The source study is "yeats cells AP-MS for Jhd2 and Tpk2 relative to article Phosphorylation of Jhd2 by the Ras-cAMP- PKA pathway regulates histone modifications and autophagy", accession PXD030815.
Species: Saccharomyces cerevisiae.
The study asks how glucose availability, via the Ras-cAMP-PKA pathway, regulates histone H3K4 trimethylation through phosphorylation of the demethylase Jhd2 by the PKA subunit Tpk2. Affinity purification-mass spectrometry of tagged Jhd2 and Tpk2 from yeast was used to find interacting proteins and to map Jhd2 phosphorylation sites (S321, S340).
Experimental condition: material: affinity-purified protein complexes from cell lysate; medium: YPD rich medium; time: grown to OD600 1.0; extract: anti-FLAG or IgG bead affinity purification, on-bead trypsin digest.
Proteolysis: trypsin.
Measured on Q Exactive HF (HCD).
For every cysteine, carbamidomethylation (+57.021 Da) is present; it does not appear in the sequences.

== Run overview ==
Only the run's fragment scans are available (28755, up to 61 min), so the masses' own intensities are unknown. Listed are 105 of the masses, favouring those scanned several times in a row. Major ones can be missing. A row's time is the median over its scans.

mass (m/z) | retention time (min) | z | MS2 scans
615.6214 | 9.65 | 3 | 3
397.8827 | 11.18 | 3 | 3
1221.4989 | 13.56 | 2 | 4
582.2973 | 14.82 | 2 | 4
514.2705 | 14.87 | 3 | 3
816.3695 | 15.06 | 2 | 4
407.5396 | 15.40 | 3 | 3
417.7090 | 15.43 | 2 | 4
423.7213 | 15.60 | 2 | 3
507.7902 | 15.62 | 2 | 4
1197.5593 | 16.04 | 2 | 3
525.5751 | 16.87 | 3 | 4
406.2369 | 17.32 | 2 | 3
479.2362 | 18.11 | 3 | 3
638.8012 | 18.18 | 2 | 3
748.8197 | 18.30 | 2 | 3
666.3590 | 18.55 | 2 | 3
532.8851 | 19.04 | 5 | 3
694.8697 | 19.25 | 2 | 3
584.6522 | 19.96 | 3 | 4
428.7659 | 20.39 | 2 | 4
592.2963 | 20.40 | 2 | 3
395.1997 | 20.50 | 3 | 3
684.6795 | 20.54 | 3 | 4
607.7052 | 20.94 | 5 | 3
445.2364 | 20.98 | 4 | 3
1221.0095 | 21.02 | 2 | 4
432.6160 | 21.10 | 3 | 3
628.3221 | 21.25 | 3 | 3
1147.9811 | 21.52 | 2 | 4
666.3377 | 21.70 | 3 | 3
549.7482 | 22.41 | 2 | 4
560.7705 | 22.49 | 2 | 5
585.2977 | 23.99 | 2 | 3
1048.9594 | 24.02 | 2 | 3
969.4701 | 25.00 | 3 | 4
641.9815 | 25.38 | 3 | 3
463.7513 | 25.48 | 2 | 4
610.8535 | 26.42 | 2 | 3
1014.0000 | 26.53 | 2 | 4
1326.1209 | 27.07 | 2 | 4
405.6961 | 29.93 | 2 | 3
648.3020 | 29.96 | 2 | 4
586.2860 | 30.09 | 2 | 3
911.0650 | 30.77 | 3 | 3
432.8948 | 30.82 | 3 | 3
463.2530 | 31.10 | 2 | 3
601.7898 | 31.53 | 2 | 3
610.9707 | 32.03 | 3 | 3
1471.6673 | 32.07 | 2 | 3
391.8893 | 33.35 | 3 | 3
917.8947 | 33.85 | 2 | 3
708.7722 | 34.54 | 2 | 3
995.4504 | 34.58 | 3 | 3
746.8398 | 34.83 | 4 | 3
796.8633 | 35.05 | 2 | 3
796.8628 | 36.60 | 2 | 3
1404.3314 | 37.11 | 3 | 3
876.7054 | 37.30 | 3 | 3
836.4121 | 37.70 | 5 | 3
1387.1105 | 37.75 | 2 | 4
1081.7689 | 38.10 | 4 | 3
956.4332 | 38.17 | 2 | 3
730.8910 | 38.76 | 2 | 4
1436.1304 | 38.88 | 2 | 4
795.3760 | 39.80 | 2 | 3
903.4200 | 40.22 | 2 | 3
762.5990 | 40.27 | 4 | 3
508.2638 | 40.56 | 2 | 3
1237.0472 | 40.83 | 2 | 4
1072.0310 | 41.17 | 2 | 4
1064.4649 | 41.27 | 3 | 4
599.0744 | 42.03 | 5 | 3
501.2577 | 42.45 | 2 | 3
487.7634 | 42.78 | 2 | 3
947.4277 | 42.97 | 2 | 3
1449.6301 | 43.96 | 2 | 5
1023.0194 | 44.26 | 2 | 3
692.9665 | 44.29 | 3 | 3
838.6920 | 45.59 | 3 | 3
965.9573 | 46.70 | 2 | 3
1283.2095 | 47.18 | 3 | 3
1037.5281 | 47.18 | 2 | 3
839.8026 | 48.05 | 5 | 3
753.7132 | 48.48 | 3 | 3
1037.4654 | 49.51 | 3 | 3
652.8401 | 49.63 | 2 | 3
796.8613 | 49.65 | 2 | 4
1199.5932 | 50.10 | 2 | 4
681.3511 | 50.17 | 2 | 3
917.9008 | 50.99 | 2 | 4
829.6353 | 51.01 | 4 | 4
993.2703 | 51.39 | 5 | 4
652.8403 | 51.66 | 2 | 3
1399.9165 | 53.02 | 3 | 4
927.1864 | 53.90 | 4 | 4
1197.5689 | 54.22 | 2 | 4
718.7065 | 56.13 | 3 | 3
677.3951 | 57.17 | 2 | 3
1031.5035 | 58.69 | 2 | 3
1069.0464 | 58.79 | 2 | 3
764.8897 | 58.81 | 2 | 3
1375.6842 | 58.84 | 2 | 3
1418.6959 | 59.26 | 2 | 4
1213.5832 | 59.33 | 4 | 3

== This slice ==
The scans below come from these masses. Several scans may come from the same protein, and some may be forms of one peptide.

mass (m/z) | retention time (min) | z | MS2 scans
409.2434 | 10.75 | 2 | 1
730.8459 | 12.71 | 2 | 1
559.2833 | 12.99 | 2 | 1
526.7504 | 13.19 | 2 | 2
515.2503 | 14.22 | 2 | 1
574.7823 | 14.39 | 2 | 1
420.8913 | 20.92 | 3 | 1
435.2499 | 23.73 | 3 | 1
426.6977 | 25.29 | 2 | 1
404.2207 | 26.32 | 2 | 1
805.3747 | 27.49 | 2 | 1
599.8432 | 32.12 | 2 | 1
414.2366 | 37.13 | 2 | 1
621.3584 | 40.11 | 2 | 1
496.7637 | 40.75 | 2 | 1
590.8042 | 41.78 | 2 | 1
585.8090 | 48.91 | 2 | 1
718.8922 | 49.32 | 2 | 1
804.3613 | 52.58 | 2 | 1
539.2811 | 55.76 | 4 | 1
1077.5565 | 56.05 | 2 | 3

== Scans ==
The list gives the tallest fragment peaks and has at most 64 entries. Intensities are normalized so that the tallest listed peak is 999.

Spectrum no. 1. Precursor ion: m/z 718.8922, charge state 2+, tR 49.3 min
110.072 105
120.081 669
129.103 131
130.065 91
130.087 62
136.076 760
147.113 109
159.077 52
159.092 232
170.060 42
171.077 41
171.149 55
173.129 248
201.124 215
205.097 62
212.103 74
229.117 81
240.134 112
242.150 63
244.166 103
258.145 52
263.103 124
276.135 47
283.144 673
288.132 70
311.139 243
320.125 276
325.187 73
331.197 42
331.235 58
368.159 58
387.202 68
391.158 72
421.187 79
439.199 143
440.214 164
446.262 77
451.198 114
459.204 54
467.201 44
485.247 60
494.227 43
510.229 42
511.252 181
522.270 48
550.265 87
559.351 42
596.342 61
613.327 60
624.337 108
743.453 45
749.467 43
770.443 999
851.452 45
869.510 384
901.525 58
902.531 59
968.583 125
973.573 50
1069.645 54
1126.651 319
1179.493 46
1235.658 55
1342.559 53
Peptide: YFGTVVPNLDAIK, probability 0.99
Ions assigned: 120.081 F immonium, 129.103 y1-H2O, 130.087 y1-NH3, 136.076 Y immonium, 147.113 y1, 159.077 internal GT, 173.129 internal TV-CO, 201.124 internal TV, 205.097 internal FG, 212.103 internal PN, 229.117 internal LD, 240.134 internal GTV-H2O, 258.145 internal GTV, 283.144 a2, 311.139 b2, 325.187 internal PNL, 331.235 y3, 368.159 b3, 440.214 internal PNLD, 446.262 y4, 451.198 b4-H2O, 511.252 internal PNLDA, 550.265 b5-H2O, 559.351 y5, 624.337 internal PNLDAI, 770.443 y7, 869.510 y8, 968.583 y9, 1126.651 y11

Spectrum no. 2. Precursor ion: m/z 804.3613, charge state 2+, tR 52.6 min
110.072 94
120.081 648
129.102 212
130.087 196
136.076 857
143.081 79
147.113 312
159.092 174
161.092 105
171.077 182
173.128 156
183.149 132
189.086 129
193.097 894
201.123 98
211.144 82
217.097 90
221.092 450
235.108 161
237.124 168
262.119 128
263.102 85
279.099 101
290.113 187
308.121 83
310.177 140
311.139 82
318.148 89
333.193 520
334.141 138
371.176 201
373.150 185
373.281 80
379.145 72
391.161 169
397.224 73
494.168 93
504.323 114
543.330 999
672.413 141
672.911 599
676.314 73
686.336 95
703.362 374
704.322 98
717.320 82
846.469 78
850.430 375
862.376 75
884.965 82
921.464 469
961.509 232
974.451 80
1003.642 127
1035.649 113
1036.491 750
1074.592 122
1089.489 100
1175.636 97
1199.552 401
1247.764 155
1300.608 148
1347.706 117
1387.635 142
Peptide: GYSTYDAFCPIWK, probability 0.99
Ions assigned: 120.081 F immonium, 129.102 y1-H2O, 130.087 y1-NH3, 136.076 Y immonium, 147.113 y1, 159.092 W immonium, 161.092 internal ST-CO, 171.077 internal ST-H2O, 183.149 internal PI-CO, 189.086 internal ST, 193.097 a2, 211.144 internal PI, 221.092 b2, 279.099 internal YD, 290.113 b3-H2O, 308.121 b3, 333.193 y2, 334.141 internal DAF, 371.176 internal CPI, 379.145 internal AFC, 391.161 b4-H2O, 397.224 internal PIW, 494.168 internal DAFC, 543.330 y4, 686.336 y5-NH3, 703.362 y5, 850.430 y6, 921.464 y7, 1036.491 y8, 1199.552 y9, 1300.608 y10, 1387.635 y11

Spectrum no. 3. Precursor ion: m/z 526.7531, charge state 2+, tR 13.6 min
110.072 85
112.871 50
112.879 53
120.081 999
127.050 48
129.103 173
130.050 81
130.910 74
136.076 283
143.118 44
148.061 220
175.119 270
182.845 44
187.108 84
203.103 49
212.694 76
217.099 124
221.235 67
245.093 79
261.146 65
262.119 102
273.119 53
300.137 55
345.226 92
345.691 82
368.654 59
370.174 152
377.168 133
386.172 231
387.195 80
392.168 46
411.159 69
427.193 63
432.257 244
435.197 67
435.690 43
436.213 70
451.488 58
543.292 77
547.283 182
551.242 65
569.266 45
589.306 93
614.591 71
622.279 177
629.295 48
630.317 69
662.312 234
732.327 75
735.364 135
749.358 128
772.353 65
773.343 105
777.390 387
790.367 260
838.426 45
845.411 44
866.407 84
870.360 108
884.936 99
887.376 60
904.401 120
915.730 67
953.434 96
Peptide: VSMIADSSSR, probability 0.90
Ions assigned: 175.119 y1, 187.108 b2, 300.137 b3-H2O, 436.213 y4, 551.242 y5, 622.279 y6, 735.364 y7, 773.343 b8-H2O, 866.407 y8, 953.434 y9

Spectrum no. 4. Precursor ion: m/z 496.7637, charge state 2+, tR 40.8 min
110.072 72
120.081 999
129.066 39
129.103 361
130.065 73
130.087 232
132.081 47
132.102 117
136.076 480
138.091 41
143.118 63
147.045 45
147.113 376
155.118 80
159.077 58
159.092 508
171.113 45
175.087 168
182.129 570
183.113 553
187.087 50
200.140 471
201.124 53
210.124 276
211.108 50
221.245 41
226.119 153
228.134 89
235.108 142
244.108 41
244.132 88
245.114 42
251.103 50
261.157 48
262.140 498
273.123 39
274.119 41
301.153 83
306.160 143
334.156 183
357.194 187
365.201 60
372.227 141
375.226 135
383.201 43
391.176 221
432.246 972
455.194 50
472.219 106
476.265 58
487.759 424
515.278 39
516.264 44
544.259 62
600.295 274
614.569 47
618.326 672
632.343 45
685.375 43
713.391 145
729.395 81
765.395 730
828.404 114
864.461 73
Peptide: QVFWGLDK, probability 0.99
Ions assigned: 120.081 F immonium, 129.103 y1-H2O, 130.087 y1-NH3, 143.118 internal GL-CO, 147.113 y1, 159.092 W immonium, 171.113 internal GL, 200.140 a2, 210.124 b2-H2O, 211.108 b2-NH3, 228.134 b2, 244.108 internal WG, 244.132 y2-H2O, 245.114 y2-NH3, 262.140 y2, 301.153 y5-NH3++, 306.160 internal FW-CO, 334.156 internal FW, 357.194 b3-H2O, 375.226 y3, 383.201 y6++, 391.176 internal FWG, 432.246 y4, 472.219 internal WGLD, 487.759 prec-H2O++, 544.259 b4-NH3, 600.295 b5-H2O, 618.326 y5, 765.395 y6, 828.404 b7-H2O, 864.461 y7

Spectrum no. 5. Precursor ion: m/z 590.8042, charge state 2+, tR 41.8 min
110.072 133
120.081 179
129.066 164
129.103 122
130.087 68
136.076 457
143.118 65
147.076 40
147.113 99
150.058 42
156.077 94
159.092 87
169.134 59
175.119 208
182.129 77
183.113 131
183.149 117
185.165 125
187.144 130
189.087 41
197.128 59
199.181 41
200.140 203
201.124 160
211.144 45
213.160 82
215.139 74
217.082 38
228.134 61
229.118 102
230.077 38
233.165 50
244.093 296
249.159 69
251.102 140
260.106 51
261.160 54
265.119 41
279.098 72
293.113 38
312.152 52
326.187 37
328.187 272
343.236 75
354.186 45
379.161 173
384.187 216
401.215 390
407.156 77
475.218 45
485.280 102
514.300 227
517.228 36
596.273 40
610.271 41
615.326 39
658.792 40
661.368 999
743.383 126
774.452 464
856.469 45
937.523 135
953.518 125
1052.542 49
Peptide: GADYIFIPER, probability 0.99
Ions assigned: 120.081 F immonium, 129.066 b2, 136.076 Y immonium, 175.119 y1, 183.149 internal IP-CO, 211.144 internal IP, 233.165 internal IF-CO, 244.093 b3, 251.102 internal DY-CO, 261.160 internal IF, 279.098 internal DY, 379.161 a4, 384.187 y3-NH3, 401.215 y3, 407.156 b4, 514.300 y4, 661.368 y5, 774.452 y6, 937.523 y7, 1052.542 y8

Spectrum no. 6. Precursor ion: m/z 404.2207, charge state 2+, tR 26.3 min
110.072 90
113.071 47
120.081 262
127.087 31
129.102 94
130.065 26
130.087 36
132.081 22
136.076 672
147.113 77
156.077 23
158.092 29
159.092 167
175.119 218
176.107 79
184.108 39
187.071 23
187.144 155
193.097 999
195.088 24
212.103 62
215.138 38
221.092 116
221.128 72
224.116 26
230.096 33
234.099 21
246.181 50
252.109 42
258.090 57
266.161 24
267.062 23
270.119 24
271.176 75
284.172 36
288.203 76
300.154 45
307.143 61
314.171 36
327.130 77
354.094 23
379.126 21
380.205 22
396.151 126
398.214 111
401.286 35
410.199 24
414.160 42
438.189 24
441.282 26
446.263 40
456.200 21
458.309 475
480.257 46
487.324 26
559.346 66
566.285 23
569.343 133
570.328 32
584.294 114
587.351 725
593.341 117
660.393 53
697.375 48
Peptide: GYEGLLR, probability 0.99
Ions assigned: 136.076 Y immonium, 158.092 y1-NH3, 175.119 y1, 187.071 internal EG, 193.097 a2, 221.092 b2, 271.176 y2-NH3, 288.203 y2, 300.154 internal EGL, 401.286 y3, 441.282 y4-NH3, 458.309 y4, 569.343 y5-H2O, 570.328 y5-NH3, 587.351 y5

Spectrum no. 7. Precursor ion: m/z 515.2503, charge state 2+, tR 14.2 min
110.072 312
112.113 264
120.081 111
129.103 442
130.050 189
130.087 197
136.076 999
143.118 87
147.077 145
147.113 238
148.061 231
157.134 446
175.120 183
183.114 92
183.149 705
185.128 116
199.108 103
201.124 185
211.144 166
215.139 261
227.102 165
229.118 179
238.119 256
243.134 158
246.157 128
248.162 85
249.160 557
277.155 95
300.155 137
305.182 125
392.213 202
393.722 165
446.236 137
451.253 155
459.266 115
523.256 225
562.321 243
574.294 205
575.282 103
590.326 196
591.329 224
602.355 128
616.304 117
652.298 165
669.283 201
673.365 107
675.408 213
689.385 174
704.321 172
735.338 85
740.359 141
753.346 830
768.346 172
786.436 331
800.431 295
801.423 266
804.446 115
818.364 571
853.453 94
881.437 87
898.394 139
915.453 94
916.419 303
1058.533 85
Peptide: LYTEMSGTK, probability 0.99
Ions assigned: 129.103 y1-H2O, 130.087 y1-NH3, 136.076 Y immonium, 147.113 y1, 248.162 y2, 249.160 a2, 277.155 b2, 305.182 y3, 392.213 y4, 523.256 y5, 652.298 y6, 735.338 y7-H2O, 753.346 y7, 898.394 y8-H2O

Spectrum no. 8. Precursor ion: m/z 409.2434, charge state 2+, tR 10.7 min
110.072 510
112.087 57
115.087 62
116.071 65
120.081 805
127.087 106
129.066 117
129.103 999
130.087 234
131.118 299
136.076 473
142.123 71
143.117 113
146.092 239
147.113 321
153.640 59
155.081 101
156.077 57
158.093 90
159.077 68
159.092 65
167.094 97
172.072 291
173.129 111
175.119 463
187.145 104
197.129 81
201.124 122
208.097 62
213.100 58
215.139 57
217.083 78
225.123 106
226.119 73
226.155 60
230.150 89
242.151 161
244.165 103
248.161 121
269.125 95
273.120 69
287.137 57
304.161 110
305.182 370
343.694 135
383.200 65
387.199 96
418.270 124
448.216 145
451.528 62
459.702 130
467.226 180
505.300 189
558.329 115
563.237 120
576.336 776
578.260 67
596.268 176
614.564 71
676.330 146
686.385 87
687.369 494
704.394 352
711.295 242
Peptide: IQASIGTK, probability 0.99
Ions assigned: 129.103 y1-H2O, 130.087 y1-NH3, 147.113 y1, 201.124 y4-NH3++, 225.123 b2-NH3, 230.150 y2-H2O, 242.151 b2, 248.161 y2, 269.125 internal QAS-H2O, 287.137 internal QAS, 305.182 y3, 343.694 y7-H2O++, 418.270 y4, 505.300 y5, 558.329 y6-H2O, 576.336 y6, 686.385 y7-H2O, 687.369 y7-NH3, 704.394 y7

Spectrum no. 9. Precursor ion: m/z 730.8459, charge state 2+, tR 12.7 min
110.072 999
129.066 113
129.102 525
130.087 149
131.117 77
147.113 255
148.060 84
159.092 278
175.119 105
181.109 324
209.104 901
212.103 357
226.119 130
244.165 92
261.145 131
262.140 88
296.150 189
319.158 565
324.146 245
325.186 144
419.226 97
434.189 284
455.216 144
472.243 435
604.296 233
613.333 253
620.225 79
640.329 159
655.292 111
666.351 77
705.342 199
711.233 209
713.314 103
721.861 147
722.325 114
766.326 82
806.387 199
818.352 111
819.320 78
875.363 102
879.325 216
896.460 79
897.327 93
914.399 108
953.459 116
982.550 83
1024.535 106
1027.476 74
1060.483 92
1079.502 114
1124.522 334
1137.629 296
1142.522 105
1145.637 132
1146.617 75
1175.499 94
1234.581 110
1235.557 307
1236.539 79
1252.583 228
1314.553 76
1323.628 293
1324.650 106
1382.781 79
Peptide: HAQGNFTTGIDGDK, probability 0.90
Ions assigned: 110.072 H immonium, 129.102 y1-H2O, 130.087 y1-NH3, 147.113 y1, 181.109 a2, 209.104 b2, 262.140 y2, 319.158 y3, 434.189 y4, 604.296 y6, 655.292 b6, 705.342 y7, 722.325 prec-NH3++, 806.387 y8, 914.399 b9, 953.459 y9, 1124.522 y11, 1142.522 b11, 1234.581 y12-H2O, 1235.557 y12-NH3, 1252.583 y12, 1323.628 y13

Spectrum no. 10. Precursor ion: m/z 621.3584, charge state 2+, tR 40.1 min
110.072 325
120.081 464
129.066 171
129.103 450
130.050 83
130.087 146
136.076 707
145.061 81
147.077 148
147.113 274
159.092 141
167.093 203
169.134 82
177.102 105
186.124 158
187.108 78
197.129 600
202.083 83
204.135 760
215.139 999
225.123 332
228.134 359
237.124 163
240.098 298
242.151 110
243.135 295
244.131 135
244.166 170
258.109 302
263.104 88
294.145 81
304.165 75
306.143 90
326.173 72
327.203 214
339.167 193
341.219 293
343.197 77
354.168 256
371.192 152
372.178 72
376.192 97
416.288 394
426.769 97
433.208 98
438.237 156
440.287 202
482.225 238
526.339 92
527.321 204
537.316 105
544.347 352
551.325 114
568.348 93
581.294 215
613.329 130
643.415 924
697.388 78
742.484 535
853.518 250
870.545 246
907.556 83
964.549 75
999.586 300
Peptide: ELEQVVQLVGK, probability 0.99
Ions assigned: 129.103 y1-H2O, 130.087 y1-NH3, 147.113 y1, 186.124 y2-H2O, 187.108 y2-NH3, 204.135 y2, 215.139 a2, 225.123 b2-H2O, 228.134 internal QV, 240.098 internal EQ-H2O, 242.151 internal QL, 243.135 b2, 258.109 internal EQ, 327.203 internal QVV, 341.219 internal VQL, 354.168 b3-H2O, 371.192 internal LEQ, 372.178 b3, 416.288 y4, 440.287 internal VVQL, 482.225 b4-H2O, 527.321 y5-NH3, 544.347 y5, 581.294 b5-H2O, 643.415 y6, 742.484 y7, 853.518 y8-NH3, 870.545 y8, 999.586 y9

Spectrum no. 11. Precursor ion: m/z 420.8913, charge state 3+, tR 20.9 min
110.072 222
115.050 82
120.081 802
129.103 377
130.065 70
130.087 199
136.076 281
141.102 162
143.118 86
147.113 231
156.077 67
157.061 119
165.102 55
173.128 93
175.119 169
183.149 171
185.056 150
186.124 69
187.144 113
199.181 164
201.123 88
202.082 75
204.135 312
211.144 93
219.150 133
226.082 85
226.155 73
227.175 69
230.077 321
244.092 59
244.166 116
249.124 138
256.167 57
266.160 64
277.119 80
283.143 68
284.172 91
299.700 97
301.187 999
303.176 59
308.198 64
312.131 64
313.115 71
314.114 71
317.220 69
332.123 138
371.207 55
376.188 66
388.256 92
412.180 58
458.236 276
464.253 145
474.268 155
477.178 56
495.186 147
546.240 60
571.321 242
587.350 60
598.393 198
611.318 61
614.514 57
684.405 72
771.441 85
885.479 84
Peptide: VFENSLISSHK, probability 0.99
Ions assigned: 110.072 H immonium, 120.081 F immonium, 129.103 y1-H2O, 130.087 y1-NH3, 147.113 y1, 219.150 a2, 266.160 y2-H2O, 284.172 y2, 312.131 internal SSH, 371.207 y3, 376.188 b3, 458.236 y4, 571.321 y5, 684.405 y6, 771.441 y7, 885.479 y8

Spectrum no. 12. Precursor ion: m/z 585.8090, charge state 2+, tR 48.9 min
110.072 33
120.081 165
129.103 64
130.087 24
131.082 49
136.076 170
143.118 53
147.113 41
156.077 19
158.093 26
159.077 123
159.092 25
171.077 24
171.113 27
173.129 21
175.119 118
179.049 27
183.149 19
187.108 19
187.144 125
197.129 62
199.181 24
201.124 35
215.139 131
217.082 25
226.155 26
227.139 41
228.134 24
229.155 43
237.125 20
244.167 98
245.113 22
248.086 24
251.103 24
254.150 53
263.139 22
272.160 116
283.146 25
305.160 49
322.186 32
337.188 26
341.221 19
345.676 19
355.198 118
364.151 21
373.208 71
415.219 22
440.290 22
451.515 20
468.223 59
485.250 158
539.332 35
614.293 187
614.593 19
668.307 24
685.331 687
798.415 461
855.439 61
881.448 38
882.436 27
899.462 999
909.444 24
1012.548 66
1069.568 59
Peptide: TGLTIAEYFR, probability 0.50; or TGITLAEYFR, probability 0.50
Ions assigned for the first candidate: 120.081 F immonium, 131.082 a2, 136.076 Y immonium, 143.118 internal GL-CO, 158.093 y1-NH3, 159.077 b2, 171.113 internal GL, 175.119 y1, 187.144 internal LT-CO, 197.129 internal LT-H2O, 215.139 internal LT, 244.167 a3, 254.150 b3-H2O, 272.160 b3, 305.160 y2-NH3, 322.186 y2, 355.198 b4-H2O, 364.151 internal AEY, 373.208 b4, 415.219 internal TIAE, 468.223 y3-NH3, 485.250 y3, 614.293 y4, 668.307 y5-NH3, 685.331 y5, 798.415 y6, 881.448 y7-H2O, 882.436 y7-NH3, 899.462 y7, 1012.548 y8, 1069.568 y9

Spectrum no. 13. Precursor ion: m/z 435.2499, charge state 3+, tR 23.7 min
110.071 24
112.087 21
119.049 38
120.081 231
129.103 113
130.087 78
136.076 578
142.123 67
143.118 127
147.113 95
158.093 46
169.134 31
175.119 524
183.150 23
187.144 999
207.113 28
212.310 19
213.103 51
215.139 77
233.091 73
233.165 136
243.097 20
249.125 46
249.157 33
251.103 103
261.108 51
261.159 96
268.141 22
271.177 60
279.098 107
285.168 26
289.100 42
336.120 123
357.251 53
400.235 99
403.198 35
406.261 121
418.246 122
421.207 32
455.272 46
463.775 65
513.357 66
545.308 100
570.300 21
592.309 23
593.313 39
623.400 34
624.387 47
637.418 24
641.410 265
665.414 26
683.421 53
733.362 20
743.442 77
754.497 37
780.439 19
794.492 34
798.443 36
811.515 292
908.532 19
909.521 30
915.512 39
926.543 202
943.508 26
Peptide: TIYDGIQRPLK, probability 0.99
Ions assigned: 112.087 R-NH3 immonium, 129.103 y1-H2O, 130.087 y1-NH3, 136.076 Y immonium, 147.113 y1, 187.144 a2, 215.139 b2, 251.103 internal YD-CO, 279.098 internal YD, 285.168 internal QR, 336.120 internal YDG, 357.251 y3, 406.261 y7++, 455.272 internal GIQR, 463.775 y8++, 545.308 y9++, 624.387 y5-NH3, 641.410 y5, 754.497 y6, 794.492 y7-NH3, 811.515 y7, 908.532 y8-H2O, 909.521 y8-NH3, 926.543 y8

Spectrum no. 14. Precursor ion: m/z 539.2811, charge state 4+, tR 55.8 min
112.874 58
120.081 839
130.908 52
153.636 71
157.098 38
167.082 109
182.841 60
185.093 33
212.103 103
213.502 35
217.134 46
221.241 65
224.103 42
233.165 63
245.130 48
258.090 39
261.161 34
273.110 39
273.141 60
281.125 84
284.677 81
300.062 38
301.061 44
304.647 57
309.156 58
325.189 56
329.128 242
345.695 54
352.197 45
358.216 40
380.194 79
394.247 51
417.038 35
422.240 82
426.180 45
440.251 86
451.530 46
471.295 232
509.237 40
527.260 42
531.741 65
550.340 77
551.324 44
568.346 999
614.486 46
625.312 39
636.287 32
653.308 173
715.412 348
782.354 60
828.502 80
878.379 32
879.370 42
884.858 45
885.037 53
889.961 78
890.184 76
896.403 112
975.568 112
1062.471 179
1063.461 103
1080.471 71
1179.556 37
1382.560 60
Peptide: CPAPNLEGGPSVFIFPPNIK, probability 0.99
Ions assigned: 120.081 F immonium, 157.098 internal PS-CO, 167.082 internal PS-H2O, 185.093 internal PS, 212.103 internal PN, 217.134 internal FP-CO, 233.165 internal FI-CO, 245.130 internal FP, 258.090 b2, 261.161 internal FI, 284.677 y5++, 309.156 internal PPN, 325.189 internal PNL, 329.128 b3, 358.216 y6++, 380.194 internal PAPN, 422.240 internal PPNI, 426.180 b4, 471.295 y4, 551.324 y5-NH3, 568.346 y5, 625.312 a6, 636.287 b6-NH3, 653.308 b6, 715.412 y6, 782.354 b7, 828.502 y7, 878.379 b9-H2O, 879.370 b9-NH3, 896.403 b9, 975.568 y8, 1062.471 b11-H2O, 1063.461 b11-NH3, 1080.471 b11, 1179.556 b12

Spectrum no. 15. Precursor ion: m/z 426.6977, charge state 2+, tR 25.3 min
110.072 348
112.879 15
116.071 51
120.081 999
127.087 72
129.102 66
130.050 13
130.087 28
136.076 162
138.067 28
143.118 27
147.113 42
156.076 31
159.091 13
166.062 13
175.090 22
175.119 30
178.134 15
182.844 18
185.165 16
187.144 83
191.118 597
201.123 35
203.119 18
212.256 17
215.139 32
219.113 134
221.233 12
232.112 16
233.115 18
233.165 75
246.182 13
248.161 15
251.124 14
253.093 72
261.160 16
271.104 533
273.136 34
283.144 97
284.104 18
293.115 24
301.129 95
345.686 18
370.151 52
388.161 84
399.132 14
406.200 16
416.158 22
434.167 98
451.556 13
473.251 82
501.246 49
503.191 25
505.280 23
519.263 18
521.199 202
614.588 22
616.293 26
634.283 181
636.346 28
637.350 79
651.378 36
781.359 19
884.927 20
Peptide: AFISYHD, probability 0.98
Ions assigned: 110.072 H immonium, 120.081 F immonium, 136.076 Y immonium, 191.118 a2, 201.123 internal IS, 219.113 b2, 233.165 internal FI-CO, 253.093 y2-H2O, 261.160 internal FI, 271.104 y2, 273.136 internal YH-CO, 301.129 internal YH, 370.151 internal SYH-H2O, 388.161 internal SYH, 416.158 y3-H2O, 434.167 y3, 501.246 internal ISYH, 503.191 y4-H2O, 521.199 y4, 634.283 y5, 781.359 y6

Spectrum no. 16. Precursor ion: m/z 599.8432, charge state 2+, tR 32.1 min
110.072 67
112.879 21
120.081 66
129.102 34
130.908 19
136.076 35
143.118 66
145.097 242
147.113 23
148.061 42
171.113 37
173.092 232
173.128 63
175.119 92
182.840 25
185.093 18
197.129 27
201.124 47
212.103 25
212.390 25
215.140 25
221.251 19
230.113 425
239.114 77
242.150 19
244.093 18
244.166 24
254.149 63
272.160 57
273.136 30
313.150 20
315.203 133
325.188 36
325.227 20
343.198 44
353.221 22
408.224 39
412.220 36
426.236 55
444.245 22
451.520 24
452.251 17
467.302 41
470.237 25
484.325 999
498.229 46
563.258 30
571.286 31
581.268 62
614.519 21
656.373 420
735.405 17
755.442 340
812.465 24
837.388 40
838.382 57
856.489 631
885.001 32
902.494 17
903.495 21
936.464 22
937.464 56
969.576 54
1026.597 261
Peptide: TAGLTVGDPVLR, probability 0.99
Ions assigned: 143.118 internal GL-CO, 145.097 a2, 171.113 internal GL, 173.092 b2, 173.128 internal TV-CO, 175.119 y1, 197.129 internal PV, 201.124 internal TV, 212.103 b3-H2O, 215.140 internal LT, 230.113 b3, 242.150 internal AGL, 254.149 internal GLT-H2O, 272.160 internal GLT, 315.203 a4, 325.188 b4-H2O, 343.198 b4, 426.236 b5-H2O, 444.245 b5, 467.302 y4-NH3, 484.325 y4, 656.373 y6, 755.442 y7, 856.489 y8, 969.576 y9, 1026.597 y10

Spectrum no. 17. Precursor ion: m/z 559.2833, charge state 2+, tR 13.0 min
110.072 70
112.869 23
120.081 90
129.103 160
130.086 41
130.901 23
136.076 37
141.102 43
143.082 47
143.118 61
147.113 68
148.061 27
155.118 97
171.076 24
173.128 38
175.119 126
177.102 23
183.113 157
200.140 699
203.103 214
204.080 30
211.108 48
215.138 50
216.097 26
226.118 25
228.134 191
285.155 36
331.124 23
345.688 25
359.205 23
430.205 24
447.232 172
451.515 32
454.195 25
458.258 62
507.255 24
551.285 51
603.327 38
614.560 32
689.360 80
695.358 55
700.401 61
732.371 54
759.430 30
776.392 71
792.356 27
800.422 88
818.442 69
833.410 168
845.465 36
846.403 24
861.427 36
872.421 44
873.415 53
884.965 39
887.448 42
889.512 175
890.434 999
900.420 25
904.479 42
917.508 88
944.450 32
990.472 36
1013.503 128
Peptide: NLGGSEIGTNR, probability 0.99
Ions assigned: 175.119 y1, 200.140 a2, 211.108 b2-NH3, 216.097 internal TN, 228.134 b2, 285.155 b3, 331.124 internal GGSE, 430.205 y4-NH3, 447.232 y4, 689.360 y6, 776.392 y7, 833.410 y8, 872.421 y9-H2O, 873.415 y9-NH3, 890.434 y9

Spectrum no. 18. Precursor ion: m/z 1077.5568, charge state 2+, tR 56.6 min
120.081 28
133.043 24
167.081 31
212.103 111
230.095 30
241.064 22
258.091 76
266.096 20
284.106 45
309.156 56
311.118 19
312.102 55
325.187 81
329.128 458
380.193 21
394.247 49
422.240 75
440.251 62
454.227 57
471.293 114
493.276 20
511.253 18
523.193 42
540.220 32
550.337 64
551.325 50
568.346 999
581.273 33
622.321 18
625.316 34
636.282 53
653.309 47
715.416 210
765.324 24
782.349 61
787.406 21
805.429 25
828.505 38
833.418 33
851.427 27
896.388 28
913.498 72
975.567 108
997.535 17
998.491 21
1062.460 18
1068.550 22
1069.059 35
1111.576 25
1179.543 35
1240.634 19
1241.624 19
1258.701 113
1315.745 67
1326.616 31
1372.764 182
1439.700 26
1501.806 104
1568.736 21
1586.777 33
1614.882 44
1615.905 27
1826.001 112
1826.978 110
Same neutral mass as scan 14, at another charge. The peaks in common include scan 14's b7, b9, b12, y4, y5, y6, y7 and y8.
Peptide: CPAPNLEGGPSVFIFPPNIK, probability 0.99
Ions assigned: 120.081 F immonium, 133.043 a1, 212.103 internal PN, 230.095 a2, 258.091 b2, 309.156 internal PPN, 311.118 b3-H2O, 325.187 internal PNL, 329.128 b3, 380.193 internal PAPN, 422.240 internal PPNI, 454.227 internal PNLE, 471.293 y4, 493.276 internal PAPNL, 511.253 internal PNLEG, 523.193 b5-NH3, 540.220 b5, 551.325 y5-NH3, 568.346 y5, 622.321 internal PAPNLE, 625.316 a6, 636.282 b6-NH3, 653.309 b6, 715.416 y6, 765.324 b7-NH3, 782.349 b7, 828.505 y7, 896.388 b9, 913.498 y17++, 975.567 y8, 997.535 y19++, 1062.460 b11-H2O, 1068.550 prec-H2O++, 1069.059 prec-H2O++ M+1, 1179.543 b12, 1315.745 y12, 1326.616 b13, 1372.764 y13, 1439.700 b14, 1501.806 y14, 1586.777 b15, 1614.882 y15, 1826.001 y17

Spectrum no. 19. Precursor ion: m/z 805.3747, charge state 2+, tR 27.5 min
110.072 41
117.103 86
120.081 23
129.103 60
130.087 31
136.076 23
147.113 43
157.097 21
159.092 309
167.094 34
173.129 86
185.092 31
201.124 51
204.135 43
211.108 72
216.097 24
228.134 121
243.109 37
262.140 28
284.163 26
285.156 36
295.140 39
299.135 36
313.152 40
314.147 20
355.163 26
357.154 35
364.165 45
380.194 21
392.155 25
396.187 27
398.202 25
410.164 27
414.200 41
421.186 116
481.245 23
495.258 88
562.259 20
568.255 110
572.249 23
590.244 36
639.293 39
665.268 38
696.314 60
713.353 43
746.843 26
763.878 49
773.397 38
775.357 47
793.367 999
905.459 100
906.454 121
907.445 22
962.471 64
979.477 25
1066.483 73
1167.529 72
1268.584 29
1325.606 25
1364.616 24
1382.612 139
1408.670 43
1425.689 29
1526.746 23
Peptide: VQGGTTCIPGAFGCGK, probability 0.99
Ions assigned: 120.081 F immonium, 129.103 y1-H2O, 130.087 y1-NH3, 147.113 y1, 204.135 y2, 211.108 b2-NH3, 216.097 internal GGT, 228.134 b2, 243.109 internal QGG, 285.156 b3, 364.165 y3, 421.186 y4, 568.255 y5, 590.244 internal PGAFGC, 639.293 y6, 696.314 y7, 746.843 y15-H2O++, 793.367 y8, 906.454 y9, 1066.483 y10, 1167.529 y11, 1268.584 y12, 1325.606 y13, 1364.616 y14-H2O, 1382.612 y14

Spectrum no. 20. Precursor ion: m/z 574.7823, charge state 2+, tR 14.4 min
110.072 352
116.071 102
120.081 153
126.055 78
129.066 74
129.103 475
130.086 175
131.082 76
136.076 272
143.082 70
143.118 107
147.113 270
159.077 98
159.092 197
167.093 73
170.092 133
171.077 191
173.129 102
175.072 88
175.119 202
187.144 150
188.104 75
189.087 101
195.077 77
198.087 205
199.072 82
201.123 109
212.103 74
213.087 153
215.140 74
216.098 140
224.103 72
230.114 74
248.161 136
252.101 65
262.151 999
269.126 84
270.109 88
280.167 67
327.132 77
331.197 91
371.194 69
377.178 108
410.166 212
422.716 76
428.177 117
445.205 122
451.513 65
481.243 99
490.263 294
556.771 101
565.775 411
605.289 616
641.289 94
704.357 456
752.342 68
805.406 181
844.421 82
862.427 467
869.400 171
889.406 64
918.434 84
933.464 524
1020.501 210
Peptide: QSAGTVDLDSR, probability 0.99
Ions assigned: 129.066 internal AG, 131.082 internal SA-CO, 159.077 internal SA, 173.129 internal TV-CO, 175.119 y1, 188.104 a2, 198.087 b2-H2O, 199.072 b2-NH3, 201.123 internal TV, 212.103 internal AGT-H2O, 216.098 b2, 230.114 internal AGT, 262.151 y2, 269.126 b3-H2O, 270.109 b3-NH3, 327.132 b4-NH3, 377.178 y3, 422.716 y8-H2O++, 428.177 b5-NH3, 445.205 b5, 490.263 y4, 565.775 prec-H2O++, 605.289 y5, 641.289 b7-H2O, 704.357 y6, 805.406 y7, 844.421 y8-H2O, 862.427 y8, 869.400 b9-H2O, 933.464 y9, 1020.501 y10

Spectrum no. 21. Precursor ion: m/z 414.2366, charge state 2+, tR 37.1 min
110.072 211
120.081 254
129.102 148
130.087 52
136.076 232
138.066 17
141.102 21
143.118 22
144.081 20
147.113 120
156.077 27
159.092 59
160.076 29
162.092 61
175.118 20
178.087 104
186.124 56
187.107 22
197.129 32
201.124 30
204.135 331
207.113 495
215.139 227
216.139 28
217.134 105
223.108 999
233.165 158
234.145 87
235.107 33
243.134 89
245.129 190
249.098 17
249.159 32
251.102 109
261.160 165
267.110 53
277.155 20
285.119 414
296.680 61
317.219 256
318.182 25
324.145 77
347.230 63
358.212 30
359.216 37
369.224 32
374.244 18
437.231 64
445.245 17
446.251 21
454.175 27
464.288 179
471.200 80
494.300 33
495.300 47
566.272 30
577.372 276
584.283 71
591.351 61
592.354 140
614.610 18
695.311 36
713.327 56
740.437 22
Peptide: SYLFLGK, probability 0.99
Ions assigned: 120.081 F immonium, 129.102 y1-H2O, 130.087 y1-NH3, 136.076 Y immonium, 147.113 y1, 186.124 y2-H2O, 187.107 y2-NH3, 204.135 y2, 223.108 a2, 233.165 internal LF-CO, 249.159 internal YL-CO, 251.102 b2, 261.160 internal LF, 277.155 internal YL, 317.219 y3, 318.182 internal FLG, 374.244 internal LFL, 464.288 y4, 577.372 y5, 740.437 y6

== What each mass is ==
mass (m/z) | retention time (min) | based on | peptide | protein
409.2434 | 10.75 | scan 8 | IQASIGTK | CCT3
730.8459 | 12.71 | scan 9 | HAQGNFTTGIDGDK | CCT3
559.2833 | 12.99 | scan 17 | NLGGSEIGTNR | PFK1
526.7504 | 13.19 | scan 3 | VSMIADSSSR | VMA1
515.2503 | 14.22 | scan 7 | LYTEMSGTK | VMA1
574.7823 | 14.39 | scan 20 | QSAGTVDLDSR | TPS2
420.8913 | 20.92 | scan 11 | VFENSLISSHK | VMA1
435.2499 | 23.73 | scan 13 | TIYDGIQRPLK | VMA1
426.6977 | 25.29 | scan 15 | AFISYHD | VMA1
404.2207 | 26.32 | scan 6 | GYEGLLR | PFK1
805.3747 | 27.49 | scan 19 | VQGGTTCIPGAFGCGK | VMA1
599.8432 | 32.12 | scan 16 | TAGLTVGDPVLR | VMA1
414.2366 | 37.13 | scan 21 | SYLFLGK | MET6
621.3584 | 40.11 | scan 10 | ELEQVVQLVGK | VMA1
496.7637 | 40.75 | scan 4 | QVFWGLDK | VMA1
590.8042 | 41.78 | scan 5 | GADYIFIPER | PFK1
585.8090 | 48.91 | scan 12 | TGLTIAEYFR (I or L uncertain) | VMA1 (or a close relative)
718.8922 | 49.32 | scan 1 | YFGTVVPNLDAIK | MET6
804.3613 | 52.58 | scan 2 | GYSTYDAFCPIWK | VMA1
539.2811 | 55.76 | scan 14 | CPAPNLEGGPSVFIFPPNIK | -
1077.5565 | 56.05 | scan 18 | CPAPNLEGGPSVFIFPPNIK | -

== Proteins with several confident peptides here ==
- Scans 1 and 21: 2 peptides of 5-methyltetrahydropteroyltriglutamate--homocysteine methyltransferase (MET6, P05694). These scans cover residues 170-176 and 252-264 of its 767 residues.
- Scans 2, 3, 4, 7, 10, 11, 12, 13, 15, 16 and 19: 11 peptides of V-type proton ATPase catalytic subunit A (VMA1, P17255). These scans cover residues 77-88, 104-114, 162-172, 248-263, 755-763, 790-799, 805-814, 891-898, 949-959, 985-997 and 1004-1010 of its 1071 residues. 1 of the peptides could also come from a close relative.
- Scans 5, 6 and 17: 3 peptides of ATP-dependent 6-phosphofructokinase subunit alpha (PFK1, P16861). These scans cover residues 244-250, 414-423 and 655-665 of its 987 residues.
- Scans 8 and 9: 2 peptides of T-complex protein 1 subunit gamma (CCT3, P39077). These scans cover residues 155-162 and 475-488 of its 534 residues.